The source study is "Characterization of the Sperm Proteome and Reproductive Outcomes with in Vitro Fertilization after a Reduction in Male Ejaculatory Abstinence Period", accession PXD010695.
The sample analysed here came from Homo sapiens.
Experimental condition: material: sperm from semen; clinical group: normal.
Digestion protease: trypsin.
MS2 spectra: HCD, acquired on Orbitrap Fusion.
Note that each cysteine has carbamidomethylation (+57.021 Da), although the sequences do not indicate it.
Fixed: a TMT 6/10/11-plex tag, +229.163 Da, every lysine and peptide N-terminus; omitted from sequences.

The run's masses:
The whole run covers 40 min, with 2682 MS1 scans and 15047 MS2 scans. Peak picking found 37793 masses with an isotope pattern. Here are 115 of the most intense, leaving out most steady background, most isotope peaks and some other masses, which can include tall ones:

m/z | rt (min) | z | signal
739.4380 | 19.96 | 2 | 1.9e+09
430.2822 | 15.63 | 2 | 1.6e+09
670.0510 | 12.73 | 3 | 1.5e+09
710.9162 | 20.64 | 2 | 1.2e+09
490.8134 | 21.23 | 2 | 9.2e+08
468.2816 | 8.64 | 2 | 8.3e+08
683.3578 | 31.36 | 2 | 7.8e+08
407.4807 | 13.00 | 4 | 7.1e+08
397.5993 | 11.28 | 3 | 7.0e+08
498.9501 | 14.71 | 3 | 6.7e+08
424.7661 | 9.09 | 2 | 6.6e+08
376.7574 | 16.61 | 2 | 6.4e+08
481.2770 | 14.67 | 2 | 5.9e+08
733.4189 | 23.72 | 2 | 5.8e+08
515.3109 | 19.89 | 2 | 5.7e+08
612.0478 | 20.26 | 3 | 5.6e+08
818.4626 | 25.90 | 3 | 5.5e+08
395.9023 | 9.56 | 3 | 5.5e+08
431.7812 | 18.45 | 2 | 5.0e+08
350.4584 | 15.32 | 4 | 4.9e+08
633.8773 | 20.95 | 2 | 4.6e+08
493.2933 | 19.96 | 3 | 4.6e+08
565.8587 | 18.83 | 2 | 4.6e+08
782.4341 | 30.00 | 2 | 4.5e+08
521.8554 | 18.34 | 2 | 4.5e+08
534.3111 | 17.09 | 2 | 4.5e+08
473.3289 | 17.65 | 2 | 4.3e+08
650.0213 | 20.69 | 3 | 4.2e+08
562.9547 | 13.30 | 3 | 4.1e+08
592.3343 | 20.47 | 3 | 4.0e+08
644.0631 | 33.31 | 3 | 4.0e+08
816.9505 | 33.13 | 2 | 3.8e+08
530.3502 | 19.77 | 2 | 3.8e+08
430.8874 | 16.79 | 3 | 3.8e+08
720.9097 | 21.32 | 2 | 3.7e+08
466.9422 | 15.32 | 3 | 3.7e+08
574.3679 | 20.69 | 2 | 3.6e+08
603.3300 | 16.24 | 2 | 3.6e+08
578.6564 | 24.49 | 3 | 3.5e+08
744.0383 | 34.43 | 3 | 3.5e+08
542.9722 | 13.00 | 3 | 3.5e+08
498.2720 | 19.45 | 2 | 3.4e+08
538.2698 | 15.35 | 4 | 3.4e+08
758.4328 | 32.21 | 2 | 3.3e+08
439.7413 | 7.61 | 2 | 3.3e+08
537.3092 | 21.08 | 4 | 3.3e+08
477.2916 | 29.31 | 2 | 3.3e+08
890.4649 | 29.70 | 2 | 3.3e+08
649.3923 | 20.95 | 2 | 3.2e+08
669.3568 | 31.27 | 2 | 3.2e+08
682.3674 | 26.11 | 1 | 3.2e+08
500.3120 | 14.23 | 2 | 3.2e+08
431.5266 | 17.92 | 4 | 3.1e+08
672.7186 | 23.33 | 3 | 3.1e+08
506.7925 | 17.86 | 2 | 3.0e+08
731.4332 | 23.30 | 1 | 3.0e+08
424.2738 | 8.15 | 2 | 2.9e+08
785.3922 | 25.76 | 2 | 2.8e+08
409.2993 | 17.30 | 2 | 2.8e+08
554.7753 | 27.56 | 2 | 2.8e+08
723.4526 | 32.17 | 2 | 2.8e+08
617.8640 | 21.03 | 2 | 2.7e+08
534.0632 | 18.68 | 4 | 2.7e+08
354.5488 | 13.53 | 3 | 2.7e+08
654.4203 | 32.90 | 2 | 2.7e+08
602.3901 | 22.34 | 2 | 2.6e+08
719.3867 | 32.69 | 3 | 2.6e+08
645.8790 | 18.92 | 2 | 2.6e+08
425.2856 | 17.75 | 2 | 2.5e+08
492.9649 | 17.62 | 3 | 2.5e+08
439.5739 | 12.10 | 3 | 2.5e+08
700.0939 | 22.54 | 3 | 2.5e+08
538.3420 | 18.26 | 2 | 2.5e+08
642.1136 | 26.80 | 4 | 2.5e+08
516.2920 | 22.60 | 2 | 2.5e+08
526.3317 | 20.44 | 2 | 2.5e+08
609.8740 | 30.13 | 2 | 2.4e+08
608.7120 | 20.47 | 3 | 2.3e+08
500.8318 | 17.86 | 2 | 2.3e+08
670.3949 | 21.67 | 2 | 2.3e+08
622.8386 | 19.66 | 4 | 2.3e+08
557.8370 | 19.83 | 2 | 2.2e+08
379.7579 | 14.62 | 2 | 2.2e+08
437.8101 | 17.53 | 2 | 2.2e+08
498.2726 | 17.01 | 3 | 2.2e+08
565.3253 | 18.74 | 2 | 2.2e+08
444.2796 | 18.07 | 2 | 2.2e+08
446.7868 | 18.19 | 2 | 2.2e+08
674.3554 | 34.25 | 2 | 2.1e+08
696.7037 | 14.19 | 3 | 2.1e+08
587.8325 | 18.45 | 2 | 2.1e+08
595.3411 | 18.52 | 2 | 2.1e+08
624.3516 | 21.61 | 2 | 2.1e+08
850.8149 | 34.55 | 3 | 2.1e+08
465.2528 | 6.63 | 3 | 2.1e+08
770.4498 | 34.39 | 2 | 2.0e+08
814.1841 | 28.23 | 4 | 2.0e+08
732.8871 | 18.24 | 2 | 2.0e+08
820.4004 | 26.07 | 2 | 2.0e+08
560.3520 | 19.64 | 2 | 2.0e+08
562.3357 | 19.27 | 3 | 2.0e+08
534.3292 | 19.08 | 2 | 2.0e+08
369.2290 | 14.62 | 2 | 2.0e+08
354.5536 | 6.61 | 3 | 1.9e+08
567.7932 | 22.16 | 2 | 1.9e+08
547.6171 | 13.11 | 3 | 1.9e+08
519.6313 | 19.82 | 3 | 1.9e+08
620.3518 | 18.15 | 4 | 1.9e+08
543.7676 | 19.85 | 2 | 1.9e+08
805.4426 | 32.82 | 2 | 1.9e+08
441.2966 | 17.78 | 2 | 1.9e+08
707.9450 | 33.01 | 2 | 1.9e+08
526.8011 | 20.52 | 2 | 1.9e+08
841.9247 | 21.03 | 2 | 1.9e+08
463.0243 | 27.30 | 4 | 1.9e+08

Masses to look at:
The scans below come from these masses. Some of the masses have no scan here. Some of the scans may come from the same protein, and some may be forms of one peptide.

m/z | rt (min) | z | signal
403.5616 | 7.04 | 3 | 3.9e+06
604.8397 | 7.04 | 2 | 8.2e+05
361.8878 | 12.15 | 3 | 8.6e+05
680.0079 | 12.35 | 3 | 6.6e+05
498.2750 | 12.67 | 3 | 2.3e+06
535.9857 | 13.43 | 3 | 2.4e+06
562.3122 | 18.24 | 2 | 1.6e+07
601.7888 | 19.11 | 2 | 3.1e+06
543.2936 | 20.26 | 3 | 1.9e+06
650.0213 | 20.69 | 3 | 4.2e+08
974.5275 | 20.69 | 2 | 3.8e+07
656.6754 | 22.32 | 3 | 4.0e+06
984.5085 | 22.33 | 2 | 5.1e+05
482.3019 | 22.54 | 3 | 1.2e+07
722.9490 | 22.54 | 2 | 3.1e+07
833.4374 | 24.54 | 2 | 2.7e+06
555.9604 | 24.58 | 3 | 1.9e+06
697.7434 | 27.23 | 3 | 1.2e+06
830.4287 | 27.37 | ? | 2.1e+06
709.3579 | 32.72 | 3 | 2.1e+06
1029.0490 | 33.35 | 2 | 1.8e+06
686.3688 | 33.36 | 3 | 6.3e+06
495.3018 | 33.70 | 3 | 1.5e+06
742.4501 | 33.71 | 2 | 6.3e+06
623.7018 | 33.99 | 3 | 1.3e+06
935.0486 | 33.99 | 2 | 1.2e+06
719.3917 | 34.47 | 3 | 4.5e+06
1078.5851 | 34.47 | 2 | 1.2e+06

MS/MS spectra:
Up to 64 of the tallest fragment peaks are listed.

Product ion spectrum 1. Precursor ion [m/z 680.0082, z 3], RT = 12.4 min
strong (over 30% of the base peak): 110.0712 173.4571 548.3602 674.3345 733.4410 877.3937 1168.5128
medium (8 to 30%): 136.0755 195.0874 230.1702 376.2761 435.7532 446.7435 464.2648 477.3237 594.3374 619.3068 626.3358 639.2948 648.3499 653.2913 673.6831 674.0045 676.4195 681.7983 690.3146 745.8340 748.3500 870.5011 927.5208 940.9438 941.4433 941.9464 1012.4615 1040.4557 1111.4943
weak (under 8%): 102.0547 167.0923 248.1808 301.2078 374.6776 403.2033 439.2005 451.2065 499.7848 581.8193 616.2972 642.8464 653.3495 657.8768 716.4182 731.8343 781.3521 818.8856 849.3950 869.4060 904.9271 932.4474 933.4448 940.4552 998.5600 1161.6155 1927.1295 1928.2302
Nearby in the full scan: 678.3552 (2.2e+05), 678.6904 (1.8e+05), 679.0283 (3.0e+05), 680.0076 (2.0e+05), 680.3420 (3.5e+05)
Likeliest peptide: ATGCEEYAGHGQATK (prob. 99%)
From: Golgi-associated RAB2 interactor protein 4 (GARIN4, Q8IYT1)
Ions assigned: y1 376.2761 | y2 477.3237 | y3 548.3602 | y4 676.4195 | y5 733.4410 | y6 870.5011 | y6++ 435.7532 | y7 927.5208 | y7++ 464.2648 | y8 998.5600 | y8++ 499.7848 | y9 1161.6155 | y13++ 818.8856 | y14++ 869.4060 | b1 301.2078 | b4 619.3068 | b5 748.3500 | b6 877.3937 | b7 1040.4557 | b8 1111.4943 | b9 1168.5128 | b10++ 653.2913 | b11++ 681.7983 | b12++ 745.8340 | b13++ 781.3521 | y5-NH3 716.4182 | a6 849.3950 | a7 1012.4615 | precursor-H2O+++ 674.0045 | precursor-NH3+++ 674.3345 | internal-GH-CO 167.0923 | internal-GH 195.0874 | imm E 102.0547 | imm H 110.0712 | imm Y 136.0755 | cleaved tag 230.1702

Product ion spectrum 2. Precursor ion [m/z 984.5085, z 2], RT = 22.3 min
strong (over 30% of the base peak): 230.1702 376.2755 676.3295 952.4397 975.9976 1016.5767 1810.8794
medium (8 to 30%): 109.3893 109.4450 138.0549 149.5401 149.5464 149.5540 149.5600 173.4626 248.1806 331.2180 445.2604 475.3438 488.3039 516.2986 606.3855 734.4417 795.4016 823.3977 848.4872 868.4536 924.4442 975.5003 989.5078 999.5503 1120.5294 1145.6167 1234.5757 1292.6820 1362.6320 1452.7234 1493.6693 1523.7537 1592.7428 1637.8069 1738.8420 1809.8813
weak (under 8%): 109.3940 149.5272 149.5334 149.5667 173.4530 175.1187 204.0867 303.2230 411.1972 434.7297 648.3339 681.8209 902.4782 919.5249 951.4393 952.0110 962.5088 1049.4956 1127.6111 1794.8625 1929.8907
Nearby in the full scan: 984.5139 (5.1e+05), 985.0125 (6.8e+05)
Likeliest peptide: TNACFEPANQMVK (prob. 99%)
From: Tubulin alpha-3C chain (TUBA3C, P0DPH7) (or a close relative)
Ions assigned: y1 376.2755 | y2 475.3438 | y3 606.3855 | y4 734.4417 | y5 848.4872 | y6 919.5249 | y7 1016.5767 | y8 1145.6167 | y9 1292.6820 | y10 1452.7234 | y11 1523.7537 | y12 1637.8069 | b1 331.2180 | b2 445.2604 | b3 516.2986 | b4 676.3295 | b5 823.3977 | b6 952.4397 | b7 1049.4956 | b8 1120.5294 | b9 1234.5757 | b10 1362.6320 | b11 1493.6693 | b12 1592.7428 | y7-NH3 999.5503 | y8-H2O 1127.6111 | a1 303.2230 | a3 488.3039 | a4 648.3339 | a5 795.4016 | a6 924.4442 | precursor-H2O++ 975.5003 | precursor-NH3++ 975.9976 | internal-PANQ 411.1972 | cleaved tag 230.1702

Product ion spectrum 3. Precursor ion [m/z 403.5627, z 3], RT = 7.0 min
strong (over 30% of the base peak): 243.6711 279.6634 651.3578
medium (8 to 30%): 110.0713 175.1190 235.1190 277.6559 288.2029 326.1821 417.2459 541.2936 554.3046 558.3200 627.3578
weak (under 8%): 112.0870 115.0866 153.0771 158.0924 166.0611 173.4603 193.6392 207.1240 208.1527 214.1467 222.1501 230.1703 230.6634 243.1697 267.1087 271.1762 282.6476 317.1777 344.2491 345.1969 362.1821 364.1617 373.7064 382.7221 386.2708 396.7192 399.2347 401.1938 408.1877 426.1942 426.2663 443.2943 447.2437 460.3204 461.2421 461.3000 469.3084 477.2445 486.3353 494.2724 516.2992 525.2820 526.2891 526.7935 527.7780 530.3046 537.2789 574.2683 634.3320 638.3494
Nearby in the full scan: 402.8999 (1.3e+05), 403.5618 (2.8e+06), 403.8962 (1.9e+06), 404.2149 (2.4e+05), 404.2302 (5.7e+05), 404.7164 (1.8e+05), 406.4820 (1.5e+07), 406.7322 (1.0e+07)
Likeliest peptide: RGDPHELR (prob. 99%)
From: Electrogenic aspartate/glutamate antiporter SLC25A12, mitochondrial (SLC25A12, O75746)
Ions assigned: y1 175.1190 | y2 288.2029 | y3 417.2459 | y4 554.3046 | y4++ 277.6559 | y5 651.3578 | y5++ 326.1821 | b1 386.2708 | b1++ 193.6392 | b2 443.2943 | b2++ 222.1501 | b3 558.3200 | b3++ 279.6634 | b5++ 396.7192 | b6++ 461.2421 | y1-NH3 158.0924 | y2-NH3 271.1762 | y3-H2O 399.2347 | y4-NH3 537.2789 | y5-NH3 634.3320 | y5-H2O++ 317.1777 | b2-NH3 426.2663 | b3-NH3 541.2936 | b4-NH3 638.3494 | internal-PH-CO 207.1240 | internal-PH 235.1190 | internal-HE 267.1087 | internal-PHE 364.1617 | internal-PHEL 477.2445 | imm H 110.0713 | imm R-NH3 112.0870 | cleaved tag 230.1703

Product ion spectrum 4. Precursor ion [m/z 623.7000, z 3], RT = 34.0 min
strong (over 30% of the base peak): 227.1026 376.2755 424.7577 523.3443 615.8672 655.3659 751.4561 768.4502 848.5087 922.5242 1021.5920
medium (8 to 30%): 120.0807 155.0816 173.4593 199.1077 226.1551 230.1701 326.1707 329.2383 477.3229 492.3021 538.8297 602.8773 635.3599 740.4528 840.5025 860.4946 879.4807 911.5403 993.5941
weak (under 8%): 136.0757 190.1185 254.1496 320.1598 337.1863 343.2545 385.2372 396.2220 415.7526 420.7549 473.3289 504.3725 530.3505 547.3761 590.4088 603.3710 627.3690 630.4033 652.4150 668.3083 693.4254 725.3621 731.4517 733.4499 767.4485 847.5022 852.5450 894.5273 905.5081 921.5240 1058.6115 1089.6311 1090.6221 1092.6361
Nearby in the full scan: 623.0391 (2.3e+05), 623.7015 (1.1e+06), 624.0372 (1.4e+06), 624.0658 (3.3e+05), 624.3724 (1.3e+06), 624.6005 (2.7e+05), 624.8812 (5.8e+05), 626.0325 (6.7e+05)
Likeliest peptide: VYYLPGVPEVFK (prob. 99%)
From: Hydrocephalus-inducing protein homolog (HYDIN, Q4G0P3)
Ions assigned: y1 376.2755 | y2 523.3443 | y4 751.4561 | y5 848.5087 | y5++ 424.7577 | b1 329.2383 | b2 492.3021 | b3 655.3659 | b4 768.4502 | b6 922.5242 | b7 1021.5920 | y4-H2O 733.4499 | y5-H2O++ 415.7526 | a3 627.3690 | a4 740.4528 | a6 894.5273 | a7 993.5941 | internal-PG 155.0816 | internal-PE-CO 199.1077 | internal-PE 227.1026 | internal-PGV 254.1496 | internal-VPE 326.1707 | imm F 120.0807 | imm Y 136.0757 | cleaved tag 230.1701

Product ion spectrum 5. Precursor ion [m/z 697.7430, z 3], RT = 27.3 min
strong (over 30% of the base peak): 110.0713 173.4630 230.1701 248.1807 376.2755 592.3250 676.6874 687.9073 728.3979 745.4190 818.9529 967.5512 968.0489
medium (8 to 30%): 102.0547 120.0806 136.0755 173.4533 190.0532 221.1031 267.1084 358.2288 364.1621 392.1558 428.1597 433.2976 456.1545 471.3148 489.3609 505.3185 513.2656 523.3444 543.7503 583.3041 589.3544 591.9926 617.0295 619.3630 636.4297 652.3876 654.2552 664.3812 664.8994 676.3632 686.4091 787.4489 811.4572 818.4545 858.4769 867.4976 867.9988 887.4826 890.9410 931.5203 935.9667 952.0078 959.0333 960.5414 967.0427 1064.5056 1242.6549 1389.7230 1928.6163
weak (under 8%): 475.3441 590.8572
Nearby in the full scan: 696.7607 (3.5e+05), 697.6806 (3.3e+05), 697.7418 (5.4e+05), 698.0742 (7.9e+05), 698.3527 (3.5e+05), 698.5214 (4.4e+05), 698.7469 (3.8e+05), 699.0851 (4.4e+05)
Likeliest peptide: QLYKGEYDIFK (prob. 99%)
From: Golgi-associated RAB2 interactor protein 4 (GARIN4, Q8IYT1)
Ions assigned: y1 376.2755 | y2 523.3444 | y3 636.4297 | y10++ 867.4976 | b1 358.2288 | b2 471.3148 | b6++ 589.3544 | b8++ 728.3979 | b10++ 858.4769 | imm E 102.0547 | imm F 120.0806 | imm Y 136.0755 | cleaved tag 230.1701 | y10++ iso1 867.9988

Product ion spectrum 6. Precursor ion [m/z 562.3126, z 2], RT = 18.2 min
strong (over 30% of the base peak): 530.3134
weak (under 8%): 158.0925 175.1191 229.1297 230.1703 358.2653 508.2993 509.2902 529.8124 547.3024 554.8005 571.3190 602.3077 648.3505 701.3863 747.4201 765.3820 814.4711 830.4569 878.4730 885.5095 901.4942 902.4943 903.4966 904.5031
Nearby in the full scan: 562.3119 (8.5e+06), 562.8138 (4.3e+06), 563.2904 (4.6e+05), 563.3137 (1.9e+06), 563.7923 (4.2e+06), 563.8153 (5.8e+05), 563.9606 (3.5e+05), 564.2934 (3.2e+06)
Likeliest peptide: M(+15.99)VTMGIAR (prob. 90%)
From: Golgi-associated RAB2 interactor protein 4 (GARIN4, Q8IYT1)
Ions assigned: y1 175.1191 | y5 547.3024 | y6 648.3505 | y7 747.4201 | b5 765.3820 | b6 878.4730 | y1-NH3 158.0925 | y2-NH3 229.1297 | b5-CH4SO 701.3863 | b6-CH4SO 814.4711 | b7-CH4SO 885.5095 | precursor-CH4SO++ 530.3134 | cleaved tag 230.1703

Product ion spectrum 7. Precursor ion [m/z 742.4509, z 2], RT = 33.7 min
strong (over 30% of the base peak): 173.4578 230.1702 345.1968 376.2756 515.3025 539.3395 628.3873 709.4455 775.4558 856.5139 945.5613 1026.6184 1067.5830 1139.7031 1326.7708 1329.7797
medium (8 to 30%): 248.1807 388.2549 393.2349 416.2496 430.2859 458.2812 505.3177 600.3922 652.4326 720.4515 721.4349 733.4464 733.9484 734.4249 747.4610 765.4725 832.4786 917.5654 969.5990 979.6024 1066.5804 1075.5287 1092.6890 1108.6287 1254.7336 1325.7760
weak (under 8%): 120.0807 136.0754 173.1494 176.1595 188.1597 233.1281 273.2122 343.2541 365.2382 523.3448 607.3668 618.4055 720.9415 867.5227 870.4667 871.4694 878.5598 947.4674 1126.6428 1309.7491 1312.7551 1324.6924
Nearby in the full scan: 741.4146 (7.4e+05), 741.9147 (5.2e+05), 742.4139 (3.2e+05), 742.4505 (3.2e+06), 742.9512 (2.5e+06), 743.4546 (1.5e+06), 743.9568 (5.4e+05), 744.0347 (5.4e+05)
Likeliest peptide: DLGIFGLYK (prob. 99%)
From: Electrogenic aspartate/glutamate antiporter SLC25A12, mitochondrial (SLC25A12, O75746)
Ions assigned: y1 376.2756 | y2 539.3395 | y4 709.4455 | y5 856.5139 | y6 969.5990 | y7 1026.6184 | y8 1139.7031 | b1 345.1968 | b2 458.2812 | b3 515.3025 | b4 628.3873 | b5 775.4558 | b6 832.4786 | b7 945.5613 | b8 1108.6287 | a2 430.2859 | a4 600.3922 | a5 747.4610 | a7 917.5654 | precursor-H2O++ 733.4464 | imm F 120.0807 | imm Y 136.0754 | cleaved tag 230.1702 | precursor-H2O++ iso1 733.9484

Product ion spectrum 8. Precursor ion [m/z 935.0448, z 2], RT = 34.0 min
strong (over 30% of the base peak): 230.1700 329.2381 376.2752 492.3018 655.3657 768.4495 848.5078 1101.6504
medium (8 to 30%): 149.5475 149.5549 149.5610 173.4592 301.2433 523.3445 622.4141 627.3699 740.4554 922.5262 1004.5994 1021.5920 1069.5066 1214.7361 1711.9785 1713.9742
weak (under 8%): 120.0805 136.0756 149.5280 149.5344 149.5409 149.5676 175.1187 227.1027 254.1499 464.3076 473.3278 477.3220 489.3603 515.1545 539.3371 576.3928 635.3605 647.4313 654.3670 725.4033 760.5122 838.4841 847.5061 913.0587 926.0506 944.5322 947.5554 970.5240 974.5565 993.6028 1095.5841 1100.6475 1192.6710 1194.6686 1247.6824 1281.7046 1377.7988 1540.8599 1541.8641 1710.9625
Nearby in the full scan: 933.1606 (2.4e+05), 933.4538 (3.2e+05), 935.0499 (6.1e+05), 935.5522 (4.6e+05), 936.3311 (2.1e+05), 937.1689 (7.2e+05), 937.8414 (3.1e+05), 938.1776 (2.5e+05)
Same neutral mass as scan 4, in a different charge state and at about the same time. The peaks in common include scan 4's b2, b3, b4, b6, b7, y1, y2 and y5.
Likeliest peptide: VYYLPGVPEVFK (prob. 90%)
From: Hydrocephalus-inducing protein homolog (HYDIN, Q4G0P3)
Ions assigned: y1 376.2752 | y2 523.3445 | y3 622.4141 | y5 848.5078 | y7 1004.5994 | y8 1101.6504 | y9 1214.7361 | y10 1377.7988 | y11 1540.8599 | b1 329.2381 | b2 492.3018 | b3 655.3657 | b4 768.4495 | b6 922.5262 | b7 1021.5920 | b9 1247.6824 | a1 301.2433 | a2 464.3076 | a3 627.3699 | a4 740.4554 | a7 993.6028 | precursor-H2O++ 926.0506 | internal-PE 227.1027 | internal-PGV 254.1499 | imm F 120.0805 | imm Y 136.0756 | cleaved tag 230.1700 | y11 iso1 1541.8641

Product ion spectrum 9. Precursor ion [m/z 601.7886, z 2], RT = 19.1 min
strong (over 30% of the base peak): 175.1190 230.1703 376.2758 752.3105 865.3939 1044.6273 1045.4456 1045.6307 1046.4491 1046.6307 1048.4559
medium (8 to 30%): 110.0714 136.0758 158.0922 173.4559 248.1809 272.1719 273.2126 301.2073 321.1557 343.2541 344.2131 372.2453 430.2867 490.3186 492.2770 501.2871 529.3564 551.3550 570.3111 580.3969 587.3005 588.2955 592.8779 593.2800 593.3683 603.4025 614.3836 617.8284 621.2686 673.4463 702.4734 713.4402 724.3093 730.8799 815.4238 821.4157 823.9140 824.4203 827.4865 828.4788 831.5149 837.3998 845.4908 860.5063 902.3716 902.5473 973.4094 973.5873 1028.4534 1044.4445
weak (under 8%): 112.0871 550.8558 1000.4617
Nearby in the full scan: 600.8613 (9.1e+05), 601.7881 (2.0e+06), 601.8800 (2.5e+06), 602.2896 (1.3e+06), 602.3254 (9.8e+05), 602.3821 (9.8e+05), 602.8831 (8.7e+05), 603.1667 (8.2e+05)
Likeliest peptide: ACCMLYR (prob. 95%)
From: Tubulin alpha-3C chain (TUBA3C, P0DPH7) (or a close relative)
Ions assigned: y1 175.1190 | y6 902.3716 | b1 301.2073 | b3 621.2686 | b4 752.3105 | b5 865.3939 | b6 1028.4534 | y1-NH3 158.0922 | y2-NH3 321.1557 | a1 273.2126 | a4 724.3093 | a5 837.3998 | a6 1000.4617 | precursor-NH3++ 593.2800 | imm R-NH3 112.0871 | imm Y 136.0758 | cleaved tag 230.1703

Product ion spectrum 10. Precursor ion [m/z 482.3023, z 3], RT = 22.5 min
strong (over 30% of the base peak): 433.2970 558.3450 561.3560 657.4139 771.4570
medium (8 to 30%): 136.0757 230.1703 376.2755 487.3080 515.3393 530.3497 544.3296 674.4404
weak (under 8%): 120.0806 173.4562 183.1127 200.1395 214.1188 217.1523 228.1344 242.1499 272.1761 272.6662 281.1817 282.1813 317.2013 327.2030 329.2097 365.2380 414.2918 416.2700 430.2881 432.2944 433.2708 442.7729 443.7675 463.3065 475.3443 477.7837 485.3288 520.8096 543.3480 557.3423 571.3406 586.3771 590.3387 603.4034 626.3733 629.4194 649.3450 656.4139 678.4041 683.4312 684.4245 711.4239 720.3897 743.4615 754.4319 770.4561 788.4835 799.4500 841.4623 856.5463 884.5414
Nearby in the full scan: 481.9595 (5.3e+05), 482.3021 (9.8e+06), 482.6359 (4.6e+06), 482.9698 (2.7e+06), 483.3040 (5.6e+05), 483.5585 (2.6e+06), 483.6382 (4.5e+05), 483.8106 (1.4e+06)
Likeliest peptide: SLGAVNLQGK (prob. 99%)
From: Golgi-associated RAB2 interactor protein 4 (GARIN4, Q8IYT1)
Ions assigned: y1 376.2755 | y2 433.2970 | y2++ 217.1523 | y3 561.3560 | y3++ 281.1817 | y4 674.4404 | y5 788.4835 | b1 317.2013 | b2 430.2881 | b3 487.3080 | b4 558.3450 | b5 657.4139 | b6 771.4570 | b7 884.5414 | y2-NH3 416.2700 | y3-H2O 543.3480 | y3-NH3 544.3296 | y3-NH3++ 272.6662 | y4-NH3++ 329.2097 | b6-NH3 754.4319 | a4 530.3497 | a5 629.4194 | a6 743.4615 | a7 856.5463 | internal-NL-CO 200.1395 | internal-VN 214.1188 | internal-NL 228.1344 | internal-LQ 242.1499 | internal-VNL 327.2030 | cleaved tag 230.1703

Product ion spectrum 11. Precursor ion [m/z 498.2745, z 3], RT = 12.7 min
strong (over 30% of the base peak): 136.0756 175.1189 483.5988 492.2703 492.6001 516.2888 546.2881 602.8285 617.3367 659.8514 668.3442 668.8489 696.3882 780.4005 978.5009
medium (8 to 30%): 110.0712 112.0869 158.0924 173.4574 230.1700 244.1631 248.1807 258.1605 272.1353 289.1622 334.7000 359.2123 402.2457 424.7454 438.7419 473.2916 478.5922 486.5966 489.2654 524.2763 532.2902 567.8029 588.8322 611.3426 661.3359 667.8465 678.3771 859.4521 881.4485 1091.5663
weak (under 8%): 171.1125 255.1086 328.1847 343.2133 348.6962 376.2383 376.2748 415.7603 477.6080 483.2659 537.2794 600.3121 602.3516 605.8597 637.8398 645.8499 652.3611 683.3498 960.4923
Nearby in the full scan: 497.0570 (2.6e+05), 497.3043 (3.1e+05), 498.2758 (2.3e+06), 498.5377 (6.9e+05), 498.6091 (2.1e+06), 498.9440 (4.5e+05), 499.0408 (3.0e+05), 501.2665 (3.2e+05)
Likeliest peptide: ERPTYTNLNR (prob. 99%)
From: Tubulin alpha-3C chain (TUBA3C, P0DPH7) (or a close relative)
Ions assigned: y1 175.1189 | y2 289.1622 | y3 402.2457 | y4 516.2888 | y5 617.3367 | y6 780.4005 | y7 881.4485 | y8 978.5009 | y9++ 567.8029 | b1 359.2123 | b2++ 258.1605 | b5++ 438.7419 | b6++ 489.2654 | b7 1091.5663 | b7++ 546.2881 | b8++ 602.8285 | b9++ 659.8514 | y1-NH3 158.0924 | y2-NH3 272.1353 | y5-NH3 600.3121 | b4-NH3 696.3882 | b4-NH3++ 348.6962 | b5-NH3 859.4521 | b6-NH3 960.4923 | b7-H2O++ 537.2794 | precursor-H2O+++ 492.2703 | precursor-NH3+++ 492.6001 | imm R-NH3 112.0869 | imm Y 136.0756 | cleaved tag 230.1700

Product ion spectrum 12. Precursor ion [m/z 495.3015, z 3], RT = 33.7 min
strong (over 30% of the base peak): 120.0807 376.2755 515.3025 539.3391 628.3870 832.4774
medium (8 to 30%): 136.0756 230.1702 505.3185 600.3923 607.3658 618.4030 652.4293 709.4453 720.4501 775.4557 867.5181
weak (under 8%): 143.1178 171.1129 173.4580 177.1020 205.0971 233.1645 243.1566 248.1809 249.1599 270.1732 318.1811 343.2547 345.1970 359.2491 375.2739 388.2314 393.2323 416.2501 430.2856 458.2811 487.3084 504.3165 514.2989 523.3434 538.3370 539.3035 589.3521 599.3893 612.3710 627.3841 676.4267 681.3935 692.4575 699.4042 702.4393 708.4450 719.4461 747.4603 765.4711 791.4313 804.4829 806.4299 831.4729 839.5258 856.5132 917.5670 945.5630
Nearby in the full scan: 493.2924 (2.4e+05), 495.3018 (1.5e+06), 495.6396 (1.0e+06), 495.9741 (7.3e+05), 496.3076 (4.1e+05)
The same neutral mass as scan 7, at another charge and at about the same time. Recurring here: that scan's b4, b5, b6, b7, y1, y2, y4 and y5.
Likeliest peptide: DLGIFGLYK (prob. 99%)
From: Electrogenic aspartate/glutamate antiporter SLC25A12, mitochondrial (SLC25A12, O75746)
Ions assigned: y1 376.2755 | y2 539.3391 | y2++ 270.1732 | y3 652.4293 | y4 709.4453 | y5 856.5132 | b1 345.1970 | b2 458.2811 | b3 515.3025 | b4 628.3870 | b5 775.4557 | b6 832.4774 | b7 945.5630 | y1-NH3 359.2491 | a2 430.2856 | a3 487.3084 | a4 600.3923 | a5 747.4603 | a6 804.4829 | a7 917.5670 | internal-LG-CO 143.1178 | internal-LG 171.1129 | internal-FG-CO 177.1020 | internal-FG 205.0971 | internal-GIF 318.1811 | imm F 120.0807 | imm Y 136.0756 | cleaved tag 230.1702

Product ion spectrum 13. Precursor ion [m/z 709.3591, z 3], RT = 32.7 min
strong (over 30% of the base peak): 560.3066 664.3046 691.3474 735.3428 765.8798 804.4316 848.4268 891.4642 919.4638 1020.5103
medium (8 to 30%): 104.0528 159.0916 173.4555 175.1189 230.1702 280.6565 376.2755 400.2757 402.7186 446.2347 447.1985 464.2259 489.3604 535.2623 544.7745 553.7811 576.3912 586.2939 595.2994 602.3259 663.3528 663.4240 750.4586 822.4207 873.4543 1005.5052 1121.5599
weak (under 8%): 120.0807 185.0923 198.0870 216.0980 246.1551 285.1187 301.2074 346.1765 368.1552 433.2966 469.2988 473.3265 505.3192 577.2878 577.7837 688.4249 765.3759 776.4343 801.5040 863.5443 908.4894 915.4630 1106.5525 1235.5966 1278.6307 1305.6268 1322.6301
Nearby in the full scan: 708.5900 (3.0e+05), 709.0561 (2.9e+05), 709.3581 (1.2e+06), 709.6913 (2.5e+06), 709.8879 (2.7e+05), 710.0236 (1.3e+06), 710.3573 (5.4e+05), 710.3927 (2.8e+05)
Likeliest peptide: AVCMLSNTTAIAEAW(+31.99)AR (prob. 90%)
From: Tubulin alpha-3C chain (TUBA3C, P0DPH7) (or a close relative)
Ions assigned: y1 175.1189 | y2 246.1551 | y3 464.2259 | y4 535.2623 | y5 664.3046 | y6 735.3428 | y7 848.4268 | y8 919.4638 | y9 1020.5103 | y10 1121.5599 | y11 1235.5966 | y12 1322.6301 | b1 301.2074 | b2 400.2757 | b3 560.3066 | b4 691.3474 | b5 804.4316 | b6 891.4642 | b7 1005.5052 | b8 1106.5525 | b10 1278.6307 | y3-NH3 447.1985 | b6-H2O 873.4543 | a4 663.3528 | a5 776.4343 | internal-NT-H2O 198.0870 | internal-NT 216.0980 | imm M 104.0528 | imm W 159.0916 | cleaved tag 230.1702

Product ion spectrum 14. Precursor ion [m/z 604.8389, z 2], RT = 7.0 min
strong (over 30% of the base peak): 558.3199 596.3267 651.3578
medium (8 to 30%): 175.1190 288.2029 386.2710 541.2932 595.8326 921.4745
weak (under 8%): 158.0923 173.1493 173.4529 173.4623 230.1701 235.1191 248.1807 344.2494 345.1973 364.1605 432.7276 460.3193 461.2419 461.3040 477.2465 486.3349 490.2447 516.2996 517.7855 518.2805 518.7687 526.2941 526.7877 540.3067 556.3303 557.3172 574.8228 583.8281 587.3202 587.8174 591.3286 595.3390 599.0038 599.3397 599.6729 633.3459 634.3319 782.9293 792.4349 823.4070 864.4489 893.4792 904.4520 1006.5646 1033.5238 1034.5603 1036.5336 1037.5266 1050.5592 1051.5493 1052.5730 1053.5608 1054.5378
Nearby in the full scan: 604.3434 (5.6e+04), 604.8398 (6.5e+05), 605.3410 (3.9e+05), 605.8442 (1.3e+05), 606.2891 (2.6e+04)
Same neutral mass as scan 3, in a different charge state and at about the same time. The peaks in common include scan 3's b1, b3, b6++, y1, y2 and y5.
Likeliest peptide: RGDPHELR (prob. 99%)
From: Electrogenic aspartate/glutamate antiporter SLC25A12, mitochondrial (SLC25A12, O75746)
Ions assigned: y1 175.1190 | y2 288.2029 | y5 651.3578 | y7 823.4070 | b1 386.2710 | b3 558.3199 | b5 792.4349 | b6 921.4745 | b6++ 461.2419 | b7 1034.5603 | b7++ 517.7855 | y1-NH3 158.0923 | y5-H2O 633.3459 | y5-NH3 634.3319 | b3-H2O 540.3067 | b3-NH3 541.2932 | b6-NH3 904.4520 | a6 893.4792 | a7 1006.5646 | precursor-H2O++ 595.8326 | precursor-NH3++ 596.3267 | internal-PH 235.1191 | internal-PHE 364.1605 | internal-PHEL 477.2465 | cleaved tag 230.1701

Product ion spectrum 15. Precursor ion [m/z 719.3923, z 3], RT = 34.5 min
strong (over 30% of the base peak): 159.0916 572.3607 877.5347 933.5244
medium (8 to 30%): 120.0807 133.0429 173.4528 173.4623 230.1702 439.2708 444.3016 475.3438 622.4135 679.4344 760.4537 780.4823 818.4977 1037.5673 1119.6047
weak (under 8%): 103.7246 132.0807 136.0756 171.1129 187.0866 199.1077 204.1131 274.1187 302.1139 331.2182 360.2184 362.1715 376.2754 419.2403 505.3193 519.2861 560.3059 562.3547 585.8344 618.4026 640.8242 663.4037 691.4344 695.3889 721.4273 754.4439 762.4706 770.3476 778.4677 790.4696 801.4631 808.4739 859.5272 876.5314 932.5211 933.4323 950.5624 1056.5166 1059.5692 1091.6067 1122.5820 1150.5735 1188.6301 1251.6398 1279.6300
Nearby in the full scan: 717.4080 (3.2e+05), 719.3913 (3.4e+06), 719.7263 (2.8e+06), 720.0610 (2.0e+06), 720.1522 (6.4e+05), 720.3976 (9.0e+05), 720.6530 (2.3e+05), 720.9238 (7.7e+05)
Likeliest peptide: TIQFVDWCPTGFKV (prob. 99%)
From: Tubulin alpha-3C chain (TUBA3C, P0DPH7) (or a close relative)
Ions assigned: y2 475.3438 | y3 622.4135 | y4 679.4344 | y5 780.4823 | y6 877.5347 | y6++ 439.2708 | y7 1037.5673 | y7++ 519.2861 | b1 331.2182 | b2 444.3016 | b3 572.3607 | b5 818.4977 | b6 933.5244 | b7 1119.6047 | b8 1279.6300 | y5-H2O 762.4706 | y6-H2O 859.5272 | a7 1091.6067 | a8 1251.6398 | internal-PT-CO 171.1129 | internal-PT 199.1077 | internal-DW-CO 274.1187 | internal-DW 302.1139 | internal-FVD 362.1715 | internal-GFK 562.3547 | internal-TGFK 663.4037 | internal-PTGFK 760.4537 | imm F 120.0807 | imm C(cam) 133.0429 | imm W 159.0916 | cleaved tag 230.1702

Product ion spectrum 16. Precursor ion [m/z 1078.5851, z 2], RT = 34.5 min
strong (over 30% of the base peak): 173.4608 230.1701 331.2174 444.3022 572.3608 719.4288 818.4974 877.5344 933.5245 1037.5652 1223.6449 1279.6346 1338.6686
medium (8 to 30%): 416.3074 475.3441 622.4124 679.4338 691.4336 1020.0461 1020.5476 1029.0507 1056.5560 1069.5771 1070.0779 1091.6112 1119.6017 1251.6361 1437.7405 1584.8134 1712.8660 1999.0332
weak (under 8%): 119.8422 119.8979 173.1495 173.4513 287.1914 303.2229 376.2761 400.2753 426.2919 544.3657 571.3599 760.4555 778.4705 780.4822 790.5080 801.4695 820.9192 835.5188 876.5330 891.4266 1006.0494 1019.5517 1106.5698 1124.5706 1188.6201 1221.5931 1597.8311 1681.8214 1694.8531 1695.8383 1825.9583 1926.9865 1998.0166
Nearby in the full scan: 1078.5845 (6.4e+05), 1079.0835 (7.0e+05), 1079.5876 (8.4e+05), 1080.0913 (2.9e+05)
The same neutral mass as scan 15, at another charge and at about the same time. Shared peaks include scan 15's b7, b8, y2, y3, y4, y5, y6 and y7.
Likeliest peptide: TIQFVDWCPTGFKV (prob. 99%)
From: Tubulin alpha-3C chain (TUBA3C, P0DPH7) (or a close relative)
Ions assigned: y2 475.3441 | y3 622.4124 | y4 679.4338 | y5 780.4822 | y6 877.5344 | y7 1037.5652 | y8 1223.6449 | y9 1338.6686 | y10 1437.7405 | y11 1584.8134 | y12 1712.8660 | y13 1825.9583 | b1 331.2174 | b2 444.3022 | b3 572.3608 | b4 719.4288 | b5 818.4974 | b6 933.5245 | b7 1119.6017 | b8 1279.6346 | b12 1681.8214 | b13++ 1020.0461 | y7-H2O 1019.5517 | y7-NH3 1020.5476 | y12-H2O 1694.8531 | y12-NH3 1695.8383 | b2-H2O 426.2919 | b5-NH3 801.4695 | a1 303.2229 | a2 416.3074 | a3 544.3657 | a4 691.4336 | a5 790.5080 | a7 1091.6112 | a8 1251.6361 | precursor-H2O++ 1069.5771 | precursor-NH3++ 1070.0779 | internal-PTGFK 760.4555 | cleaved tag 230.1701

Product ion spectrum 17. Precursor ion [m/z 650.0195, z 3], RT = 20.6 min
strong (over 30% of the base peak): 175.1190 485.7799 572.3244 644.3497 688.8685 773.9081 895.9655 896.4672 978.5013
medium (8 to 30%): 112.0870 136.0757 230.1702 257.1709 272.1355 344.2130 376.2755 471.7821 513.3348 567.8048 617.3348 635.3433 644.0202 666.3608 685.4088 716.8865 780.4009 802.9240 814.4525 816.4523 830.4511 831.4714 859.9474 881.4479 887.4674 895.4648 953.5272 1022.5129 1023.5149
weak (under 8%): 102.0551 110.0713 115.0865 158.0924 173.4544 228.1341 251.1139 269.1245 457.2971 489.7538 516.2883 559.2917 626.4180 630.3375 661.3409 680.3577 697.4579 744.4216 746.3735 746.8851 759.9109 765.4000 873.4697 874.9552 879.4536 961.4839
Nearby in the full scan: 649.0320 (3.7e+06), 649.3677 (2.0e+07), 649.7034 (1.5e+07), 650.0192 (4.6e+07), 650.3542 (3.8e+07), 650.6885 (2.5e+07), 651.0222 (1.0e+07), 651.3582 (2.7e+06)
Relative to scan 11, this peptide measures about 455.24 Da heavier. Shared peaks include scan 11's y1, y4, y5, y6, y7, y8 and y9++. Moved by the same mass, divided by the ion's charge: scan 11's b1 to 814.4525 (b5 here), b2++ to 485.7799 (b6++ here), b5++ to 666.3608 (b9++ here), b6++ to 716.8865 (b10++ here), b7++ to 773.9081 (b11++ here).
Likeliest peptide: NLDIERPTYTNLNR (prob. 99%)
From: Tubulin alpha-3C chain (TUBA3C, P0DPH7) (or a close relative)
Ions assigned: y1 175.1190 | y4 516.2883 | y5 617.3348 | y6 780.4009 | y7 881.4479 | y8 978.5013 | y8++ 489.7538 | y9++ 567.8048 | y11++ 688.8685 | y13++ 802.9240 | b1 344.2130 | b2 457.2971 | b3 572.3244 | b4 685.4088 | b5 814.4525 | b6++ 485.7799 | b9++ 666.3608 | b10++ 716.8865 | b11++ 773.9081 | b12++ 830.4511 | b13++ 887.4674 | y1-NH3 158.0924 | y2-NH3 272.1355 | y9-NH3++ 559.2917 | y11-NH3++ 680.3577 | b6-NH3 953.5272 | b11-NH3++ 765.4000 | precursor-H2O+++ 644.0202 | precursor-NH3+++ 644.3497 | internal-NL 228.1341 | imm E 102.0551 | imm R-NH3 112.0870 | imm Y 136.0757 | cleaved tag 230.1702

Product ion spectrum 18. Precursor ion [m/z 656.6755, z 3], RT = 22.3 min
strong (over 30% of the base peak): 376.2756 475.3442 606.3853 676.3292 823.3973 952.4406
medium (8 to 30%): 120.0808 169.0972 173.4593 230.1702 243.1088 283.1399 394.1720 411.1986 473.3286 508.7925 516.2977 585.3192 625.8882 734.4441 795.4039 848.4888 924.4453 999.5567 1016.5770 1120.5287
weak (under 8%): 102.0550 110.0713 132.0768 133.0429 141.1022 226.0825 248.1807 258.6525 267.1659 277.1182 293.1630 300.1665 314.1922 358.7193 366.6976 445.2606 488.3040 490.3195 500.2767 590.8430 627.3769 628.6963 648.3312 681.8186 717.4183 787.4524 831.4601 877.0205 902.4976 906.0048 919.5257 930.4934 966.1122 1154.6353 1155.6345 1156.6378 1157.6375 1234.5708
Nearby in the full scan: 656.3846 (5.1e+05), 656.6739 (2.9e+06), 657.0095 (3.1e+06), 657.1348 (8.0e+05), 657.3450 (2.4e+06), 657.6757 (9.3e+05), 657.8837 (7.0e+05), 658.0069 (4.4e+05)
The same neutral mass as scan 2, in a different charge state and at about the same time. The peaks in common include that scan's b9, y1, y2, y3, y4, y5, y6 and y7.
Likeliest peptide: TNACFEPANQMVK (prob. 99%)
From: Tubulin alpha-3C chain (TUBA3C, P0DPH7) (or a close relative)
Ions assigned: y1 376.2756 | y2 475.3442 | y3 606.3853 | y4 734.4441 | y5 848.4888 | y6 919.5257 | y7 1016.5770 | y7++ 508.7925 | b2 445.2606 | b3 516.2977 | b4 676.3292 | b5 823.3973 | b6 952.4406 | b8 1120.5287 | b9 1234.5708 | y4-NH3 717.4183 | y5-NH3 831.4601 | y6-NH3 902.4976 | y7-NH3 999.5567 | y7-NH3++ 500.2767 | a3 488.3040 | a4 648.3312 | a5 795.4039 | a6 924.4453 | internal-PA-CO 141.1022 | internal-PA 169.0972 | internal-NQ 243.1088 | internal-FE 277.1182 | internal-PAN 283.1399 | internal-PANQ 411.1986 | imm E 102.0550 | imm F 120.0808 | imm C(cam) 133.0429 | cleaved tag 230.1702

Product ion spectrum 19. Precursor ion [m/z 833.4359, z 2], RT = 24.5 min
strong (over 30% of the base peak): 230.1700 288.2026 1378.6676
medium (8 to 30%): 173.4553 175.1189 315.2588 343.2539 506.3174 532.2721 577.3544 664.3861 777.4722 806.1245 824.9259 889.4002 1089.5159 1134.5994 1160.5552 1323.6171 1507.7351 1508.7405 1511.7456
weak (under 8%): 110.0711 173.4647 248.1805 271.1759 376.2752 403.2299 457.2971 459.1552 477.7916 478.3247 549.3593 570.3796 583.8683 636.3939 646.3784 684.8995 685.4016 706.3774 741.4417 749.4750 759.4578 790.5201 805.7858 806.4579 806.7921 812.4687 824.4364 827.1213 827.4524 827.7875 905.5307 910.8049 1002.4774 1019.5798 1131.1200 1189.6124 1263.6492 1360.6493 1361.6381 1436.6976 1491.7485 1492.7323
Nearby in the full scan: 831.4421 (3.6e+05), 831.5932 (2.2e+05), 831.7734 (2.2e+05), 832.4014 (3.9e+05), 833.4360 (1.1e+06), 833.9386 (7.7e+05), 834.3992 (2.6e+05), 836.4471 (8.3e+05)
Likeliest peptide: LYASLGANDEDIR (prob. 99%)
From: Armadillo repeat-containing protein 8 (ARMC8, Q8IUR7)
Ions assigned: y1 175.1189 | y2 288.2026 | y3 403.2299 | y4 532.2721 | y8 889.4002 | y9 1002.4774 | y10 1089.5159 | y11 1160.5552 | y12 1323.6171 | b1 343.2539 | b2 506.3174 | b3 577.3544 | b4 664.3861 | b5 777.4722 | b7 905.5307 | b8 1019.5798 | b9 1134.5994 | b10 1263.6492 | b11 1378.6676 | b12 1491.7485 | y2-NH3 271.1759 | b4-H2O 646.3784 | b5-H2O 759.4578 | b11-H2O 1360.6493 | b11-NH3 1361.6381 | a1 315.2588 | a2 478.3247 | a3 549.3593 | a4 636.3939 | a5 749.4750 | precursor-H2O++ 824.4364 | precursor-NH3++ 824.9259 | cleaved tag 230.1700

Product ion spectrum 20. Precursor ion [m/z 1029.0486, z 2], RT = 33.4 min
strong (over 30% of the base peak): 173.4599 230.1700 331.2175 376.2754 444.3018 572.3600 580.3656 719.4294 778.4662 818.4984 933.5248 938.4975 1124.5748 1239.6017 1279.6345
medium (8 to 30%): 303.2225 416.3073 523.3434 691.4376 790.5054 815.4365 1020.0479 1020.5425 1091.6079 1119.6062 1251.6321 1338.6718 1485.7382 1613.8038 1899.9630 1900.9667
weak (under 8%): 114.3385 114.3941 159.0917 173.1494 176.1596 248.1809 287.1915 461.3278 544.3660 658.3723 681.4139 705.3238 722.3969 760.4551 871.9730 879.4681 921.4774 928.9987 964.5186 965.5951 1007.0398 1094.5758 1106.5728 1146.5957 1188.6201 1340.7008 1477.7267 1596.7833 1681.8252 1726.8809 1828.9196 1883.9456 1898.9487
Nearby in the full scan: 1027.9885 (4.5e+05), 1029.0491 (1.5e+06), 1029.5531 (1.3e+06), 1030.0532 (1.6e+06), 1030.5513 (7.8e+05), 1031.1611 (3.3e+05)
Against scan 15, the neutral mass is about 99.07 Da lighter. The peaks in common include that scan's b1, b2, b3, b5, b6, b7 and b8. Moved by the same mass: that scan's y2 to 376.2754 (y1 here), y3 to 523.3434 (y2 here), y4 to 580.3656 (y3 here), y5 to 681.4139 (y4 here), y6 to 778.4662 (y5 here).
Likeliest peptide: TIQFVDWCPTGFK (prob. 99%)
From: Tubulin alpha-3C chain (TUBA3C, P0DPH7) (or a close relative)
Ions assigned: y1 376.2754 | y2 523.3434 | y3 580.3656 | y4 681.4139 | y5 778.4662 | y6 938.4975 | y7 1124.5748 | y8 1239.6017 | y9 1338.6718 | y10 1485.7382 | y11 1613.8038 | y12 1726.8809 | b1 331.2175 | b2 444.3018 | b3 572.3600 | b4 719.4294 | b5 818.4984 | b6 933.5248 | b7 1119.6062 | b8 1279.6345 | b10 1477.7267 | b12 1681.8252 | y5-H2O 760.4551 | y6-NH3 921.4774 | y7-H2O 1106.5728 | y11-NH3 1596.7833 | a1 303.2225 | a2 416.3073 | a3 544.3660 | a4 691.4376 | a5 790.5054 | a7 1091.6079 | a8 1251.6321 | precursor-H2O++ 1020.0479 | precursor-NH3++ 1020.5425 | imm W 159.0917 | cleaved tag 230.1700

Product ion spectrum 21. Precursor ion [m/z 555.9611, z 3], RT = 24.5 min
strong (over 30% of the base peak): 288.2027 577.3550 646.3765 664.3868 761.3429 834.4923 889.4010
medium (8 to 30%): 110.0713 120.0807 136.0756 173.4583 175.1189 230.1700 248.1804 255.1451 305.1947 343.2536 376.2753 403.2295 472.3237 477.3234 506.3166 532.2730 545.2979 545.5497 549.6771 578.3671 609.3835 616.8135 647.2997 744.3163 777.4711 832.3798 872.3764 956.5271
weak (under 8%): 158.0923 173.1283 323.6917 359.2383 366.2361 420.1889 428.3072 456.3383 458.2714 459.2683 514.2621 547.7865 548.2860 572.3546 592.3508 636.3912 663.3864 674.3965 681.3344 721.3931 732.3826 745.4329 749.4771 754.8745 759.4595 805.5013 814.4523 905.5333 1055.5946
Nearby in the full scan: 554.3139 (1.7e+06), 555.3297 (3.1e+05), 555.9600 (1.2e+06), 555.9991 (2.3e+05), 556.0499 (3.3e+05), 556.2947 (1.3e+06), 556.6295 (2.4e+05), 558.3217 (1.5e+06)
Same neutral mass as scan 19, at another charge and at about the same time. The peaks in common include scan 19's b4, b5, b7, y1, y2, y3, y4 and y8.
Likeliest peptide: LYASLGANDEDIR (prob. 99%)
From: Armadillo repeat-containing protein 8 (ARMC8, Q8IUR7)
Ions assigned: y1 175.1189 | y2 288.2027 | y3 403.2295 | y4 532.2730 | y5 647.2997 | y6 761.3429 | y7 832.3798 | y8 889.4010 | b1 343.2536 | b2 506.3166 | b3 577.3550 | b4 664.3868 | b5 777.4711 | b6 834.4923 | b7 905.5333 | y1-NH3 158.0923 | y4-H2O 514.2621 | y6-NH3 744.3163 | y8-NH3 872.3764 | b4-H2O 646.3765 | b5-H2O 759.4595 | a4 636.3912 | a5 749.4771 | imm Y 136.0756 | cleaved tag 230.1700

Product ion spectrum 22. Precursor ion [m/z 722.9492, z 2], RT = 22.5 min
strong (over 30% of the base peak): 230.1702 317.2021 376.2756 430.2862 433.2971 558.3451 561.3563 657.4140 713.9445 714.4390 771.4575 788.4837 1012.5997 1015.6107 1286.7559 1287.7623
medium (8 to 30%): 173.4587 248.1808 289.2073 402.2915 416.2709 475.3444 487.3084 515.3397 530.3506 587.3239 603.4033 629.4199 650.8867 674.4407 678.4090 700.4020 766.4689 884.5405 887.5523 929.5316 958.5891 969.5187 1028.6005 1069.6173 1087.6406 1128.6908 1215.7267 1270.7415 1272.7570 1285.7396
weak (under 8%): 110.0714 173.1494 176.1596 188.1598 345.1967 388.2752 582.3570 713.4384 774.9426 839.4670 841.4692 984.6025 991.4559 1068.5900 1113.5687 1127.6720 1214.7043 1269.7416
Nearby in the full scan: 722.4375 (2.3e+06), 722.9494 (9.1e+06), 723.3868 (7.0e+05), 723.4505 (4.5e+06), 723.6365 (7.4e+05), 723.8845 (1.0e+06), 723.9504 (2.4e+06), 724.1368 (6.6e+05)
The same neutral mass as scan 10, at another charge and at about the same time. Shared peaks include scan 10's b5, b6, b7, y1, y2, y3, y4 and y5.
Likeliest peptide: SLGAVNLQGK (prob. 99%)
From: Golgi-associated RAB2 interactor protein 4 (GARIN4, Q8IYT1)
Ions assigned: y1 376.2756 | y2 433.2971 | y3 561.3563 | y4 674.4407 | y5 788.4837 | y6 887.5523 | y7 958.5891 | y8 1015.6107 | y9 1128.6908 | b1 317.2021 | b2 430.2862 | b3 487.3084 | b4 558.3451 | b5 657.4140 | b6 771.4575 | b7 884.5405 | b8 1012.5997 | b9 1069.6173 | y2-NH3 416.2709 | a1 289.2073 | a2 402.2915 | a4 530.3506 | a5 629.4199 | a8 984.6025 | precursor-H2O++ 713.9445 | precursor-NH3++ 714.4390 | cleaved tag 230.1702

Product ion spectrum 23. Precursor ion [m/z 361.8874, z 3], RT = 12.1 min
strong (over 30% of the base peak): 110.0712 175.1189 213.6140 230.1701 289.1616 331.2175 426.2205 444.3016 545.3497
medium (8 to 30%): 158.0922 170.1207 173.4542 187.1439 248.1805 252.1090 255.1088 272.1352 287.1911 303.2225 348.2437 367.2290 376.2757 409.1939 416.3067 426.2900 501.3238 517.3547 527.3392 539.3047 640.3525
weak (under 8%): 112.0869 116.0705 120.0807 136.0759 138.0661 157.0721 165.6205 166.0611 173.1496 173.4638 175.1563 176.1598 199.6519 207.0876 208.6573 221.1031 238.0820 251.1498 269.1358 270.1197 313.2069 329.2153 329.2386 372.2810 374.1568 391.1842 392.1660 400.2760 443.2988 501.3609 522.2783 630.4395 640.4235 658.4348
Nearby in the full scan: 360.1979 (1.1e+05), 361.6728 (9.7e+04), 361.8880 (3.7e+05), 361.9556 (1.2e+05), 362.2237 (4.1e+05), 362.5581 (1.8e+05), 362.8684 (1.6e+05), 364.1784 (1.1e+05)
Likeliest peptide: TITIHNR (prob. 99%)
From: Hydrocephalus-inducing protein homolog (HYDIN, Q4G0P3)
Ions assigned: y1 175.1189 | y2 289.1616 | y3 426.2205 | y3++ 213.6140 | y4 539.3047 | y5 640.3525 | b1 331.2175 | b2 444.3016 | b3 545.3497 | b4 658.4348 | y1-NH3 158.0922 | y2-NH3 272.1352 | y3-NH3 409.1939 | y4-NH3 522.2783 | b2-H2O 426.2900 | b3-H2O 527.3392 | b4-H2O 640.4235 | a1 303.2225 | a2 416.3067 | a3 517.3547 | a4 630.4395 | internal-IH 251.1498 | internal-HN 252.1090 | imm H 110.0712 | imm R-NH3 112.0869 | cleaved tag 230.1701

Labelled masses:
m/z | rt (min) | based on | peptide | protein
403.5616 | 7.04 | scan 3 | RGDPHELR | SLC25A12
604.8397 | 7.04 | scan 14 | RGDPHELR | SLC25A12
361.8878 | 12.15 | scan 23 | TITIHNR | HYDIN
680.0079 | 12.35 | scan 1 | ATGCEEYAGHGQATK | GARIN4
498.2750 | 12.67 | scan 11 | ERPTYTNLNR | TUBA3C (or a close relative)
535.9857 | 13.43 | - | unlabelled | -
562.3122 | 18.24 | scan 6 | M(+15.99)VTMGIAR | GARIN4
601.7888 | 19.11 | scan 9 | ACCMLYR | TUBA3C (or a close relative)
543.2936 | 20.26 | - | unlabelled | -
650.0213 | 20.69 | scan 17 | NLDIERPTYTNLNR | TUBA3C (or a close relative)
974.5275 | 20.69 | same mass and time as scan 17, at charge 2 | NLDIERPTYTNLNR | TUBA3C (or a close relative)
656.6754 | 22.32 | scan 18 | TNACFEPANQMVK | TUBA3C (or a close relative)
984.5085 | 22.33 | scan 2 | TNACFEPANQMVK | TUBA3C (or a close relative)
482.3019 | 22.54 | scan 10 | SLGAVNLQGK | GARIN4
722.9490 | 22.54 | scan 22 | SLGAVNLQGK | GARIN4
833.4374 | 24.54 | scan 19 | LYASLGANDEDIR | ARMC8
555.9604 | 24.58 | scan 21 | LYASLGANDEDIR | ARMC8
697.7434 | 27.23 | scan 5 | QLYKGEYDIFK | GARIN4
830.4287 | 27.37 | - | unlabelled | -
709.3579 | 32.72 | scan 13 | AVCMLSNTTAIAEAW(+31.99)AR | TUBA3C (or a close relative)
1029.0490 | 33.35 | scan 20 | TIQFVDWCPTGFK | TUBA3C (or a close relative)
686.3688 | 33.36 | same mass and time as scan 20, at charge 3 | TIQFVDWCPTGFK | TUBA3C (or a close relative)
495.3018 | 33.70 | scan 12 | DLGIFGLYK | SLC25A12
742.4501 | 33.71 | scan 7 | DLGIFGLYK | SLC25A12
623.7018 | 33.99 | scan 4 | VYYLPGVPEVFK | HYDIN
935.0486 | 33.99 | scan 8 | VYYLPGVPEVFK | HYDIN
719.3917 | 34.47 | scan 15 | TIQFVDWCPTGFKV | TUBA3C (or a close relative)
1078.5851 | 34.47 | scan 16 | TIQFVDWCPTGFKV | TUBA3C (or a close relative)

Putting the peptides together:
- Scans 1, 5, 6, 10 and 22: 4 peptides of Golgi-associated RAB2 interactor protein 4 (GARIN4, Q8IYT1). These scans cover residues 31-41, 68-75, 92-106 and 204-213 of its 594 residues.
- Scans 2, 9, 11, 13, 15, 16, 17, 18 and 20: 7 peptides of Tubulin alpha-3C chain (TUBA3C, P0DPH7). These scans cover residues 216-229, 292-304, 314-320, 340-353 and 374-390 of its 450 residues. Each could also come from a close relative.
- Scans 3, 7, 12 and 14: 2 peptides of Electrogenic aspartate/glutamate antiporter SLC25A12, mitochondrial (SLC25A12, O75746). These scans cover residues 10-17 and 474-482 of its 678 residues.
- Scans 4, 8 and 23: 2 peptides of Hydrocephalus-inducing protein homolog (HYDIN, Q4G0P3). These scans cover residues 318-324 and 1457-1468 of its 5121 residues.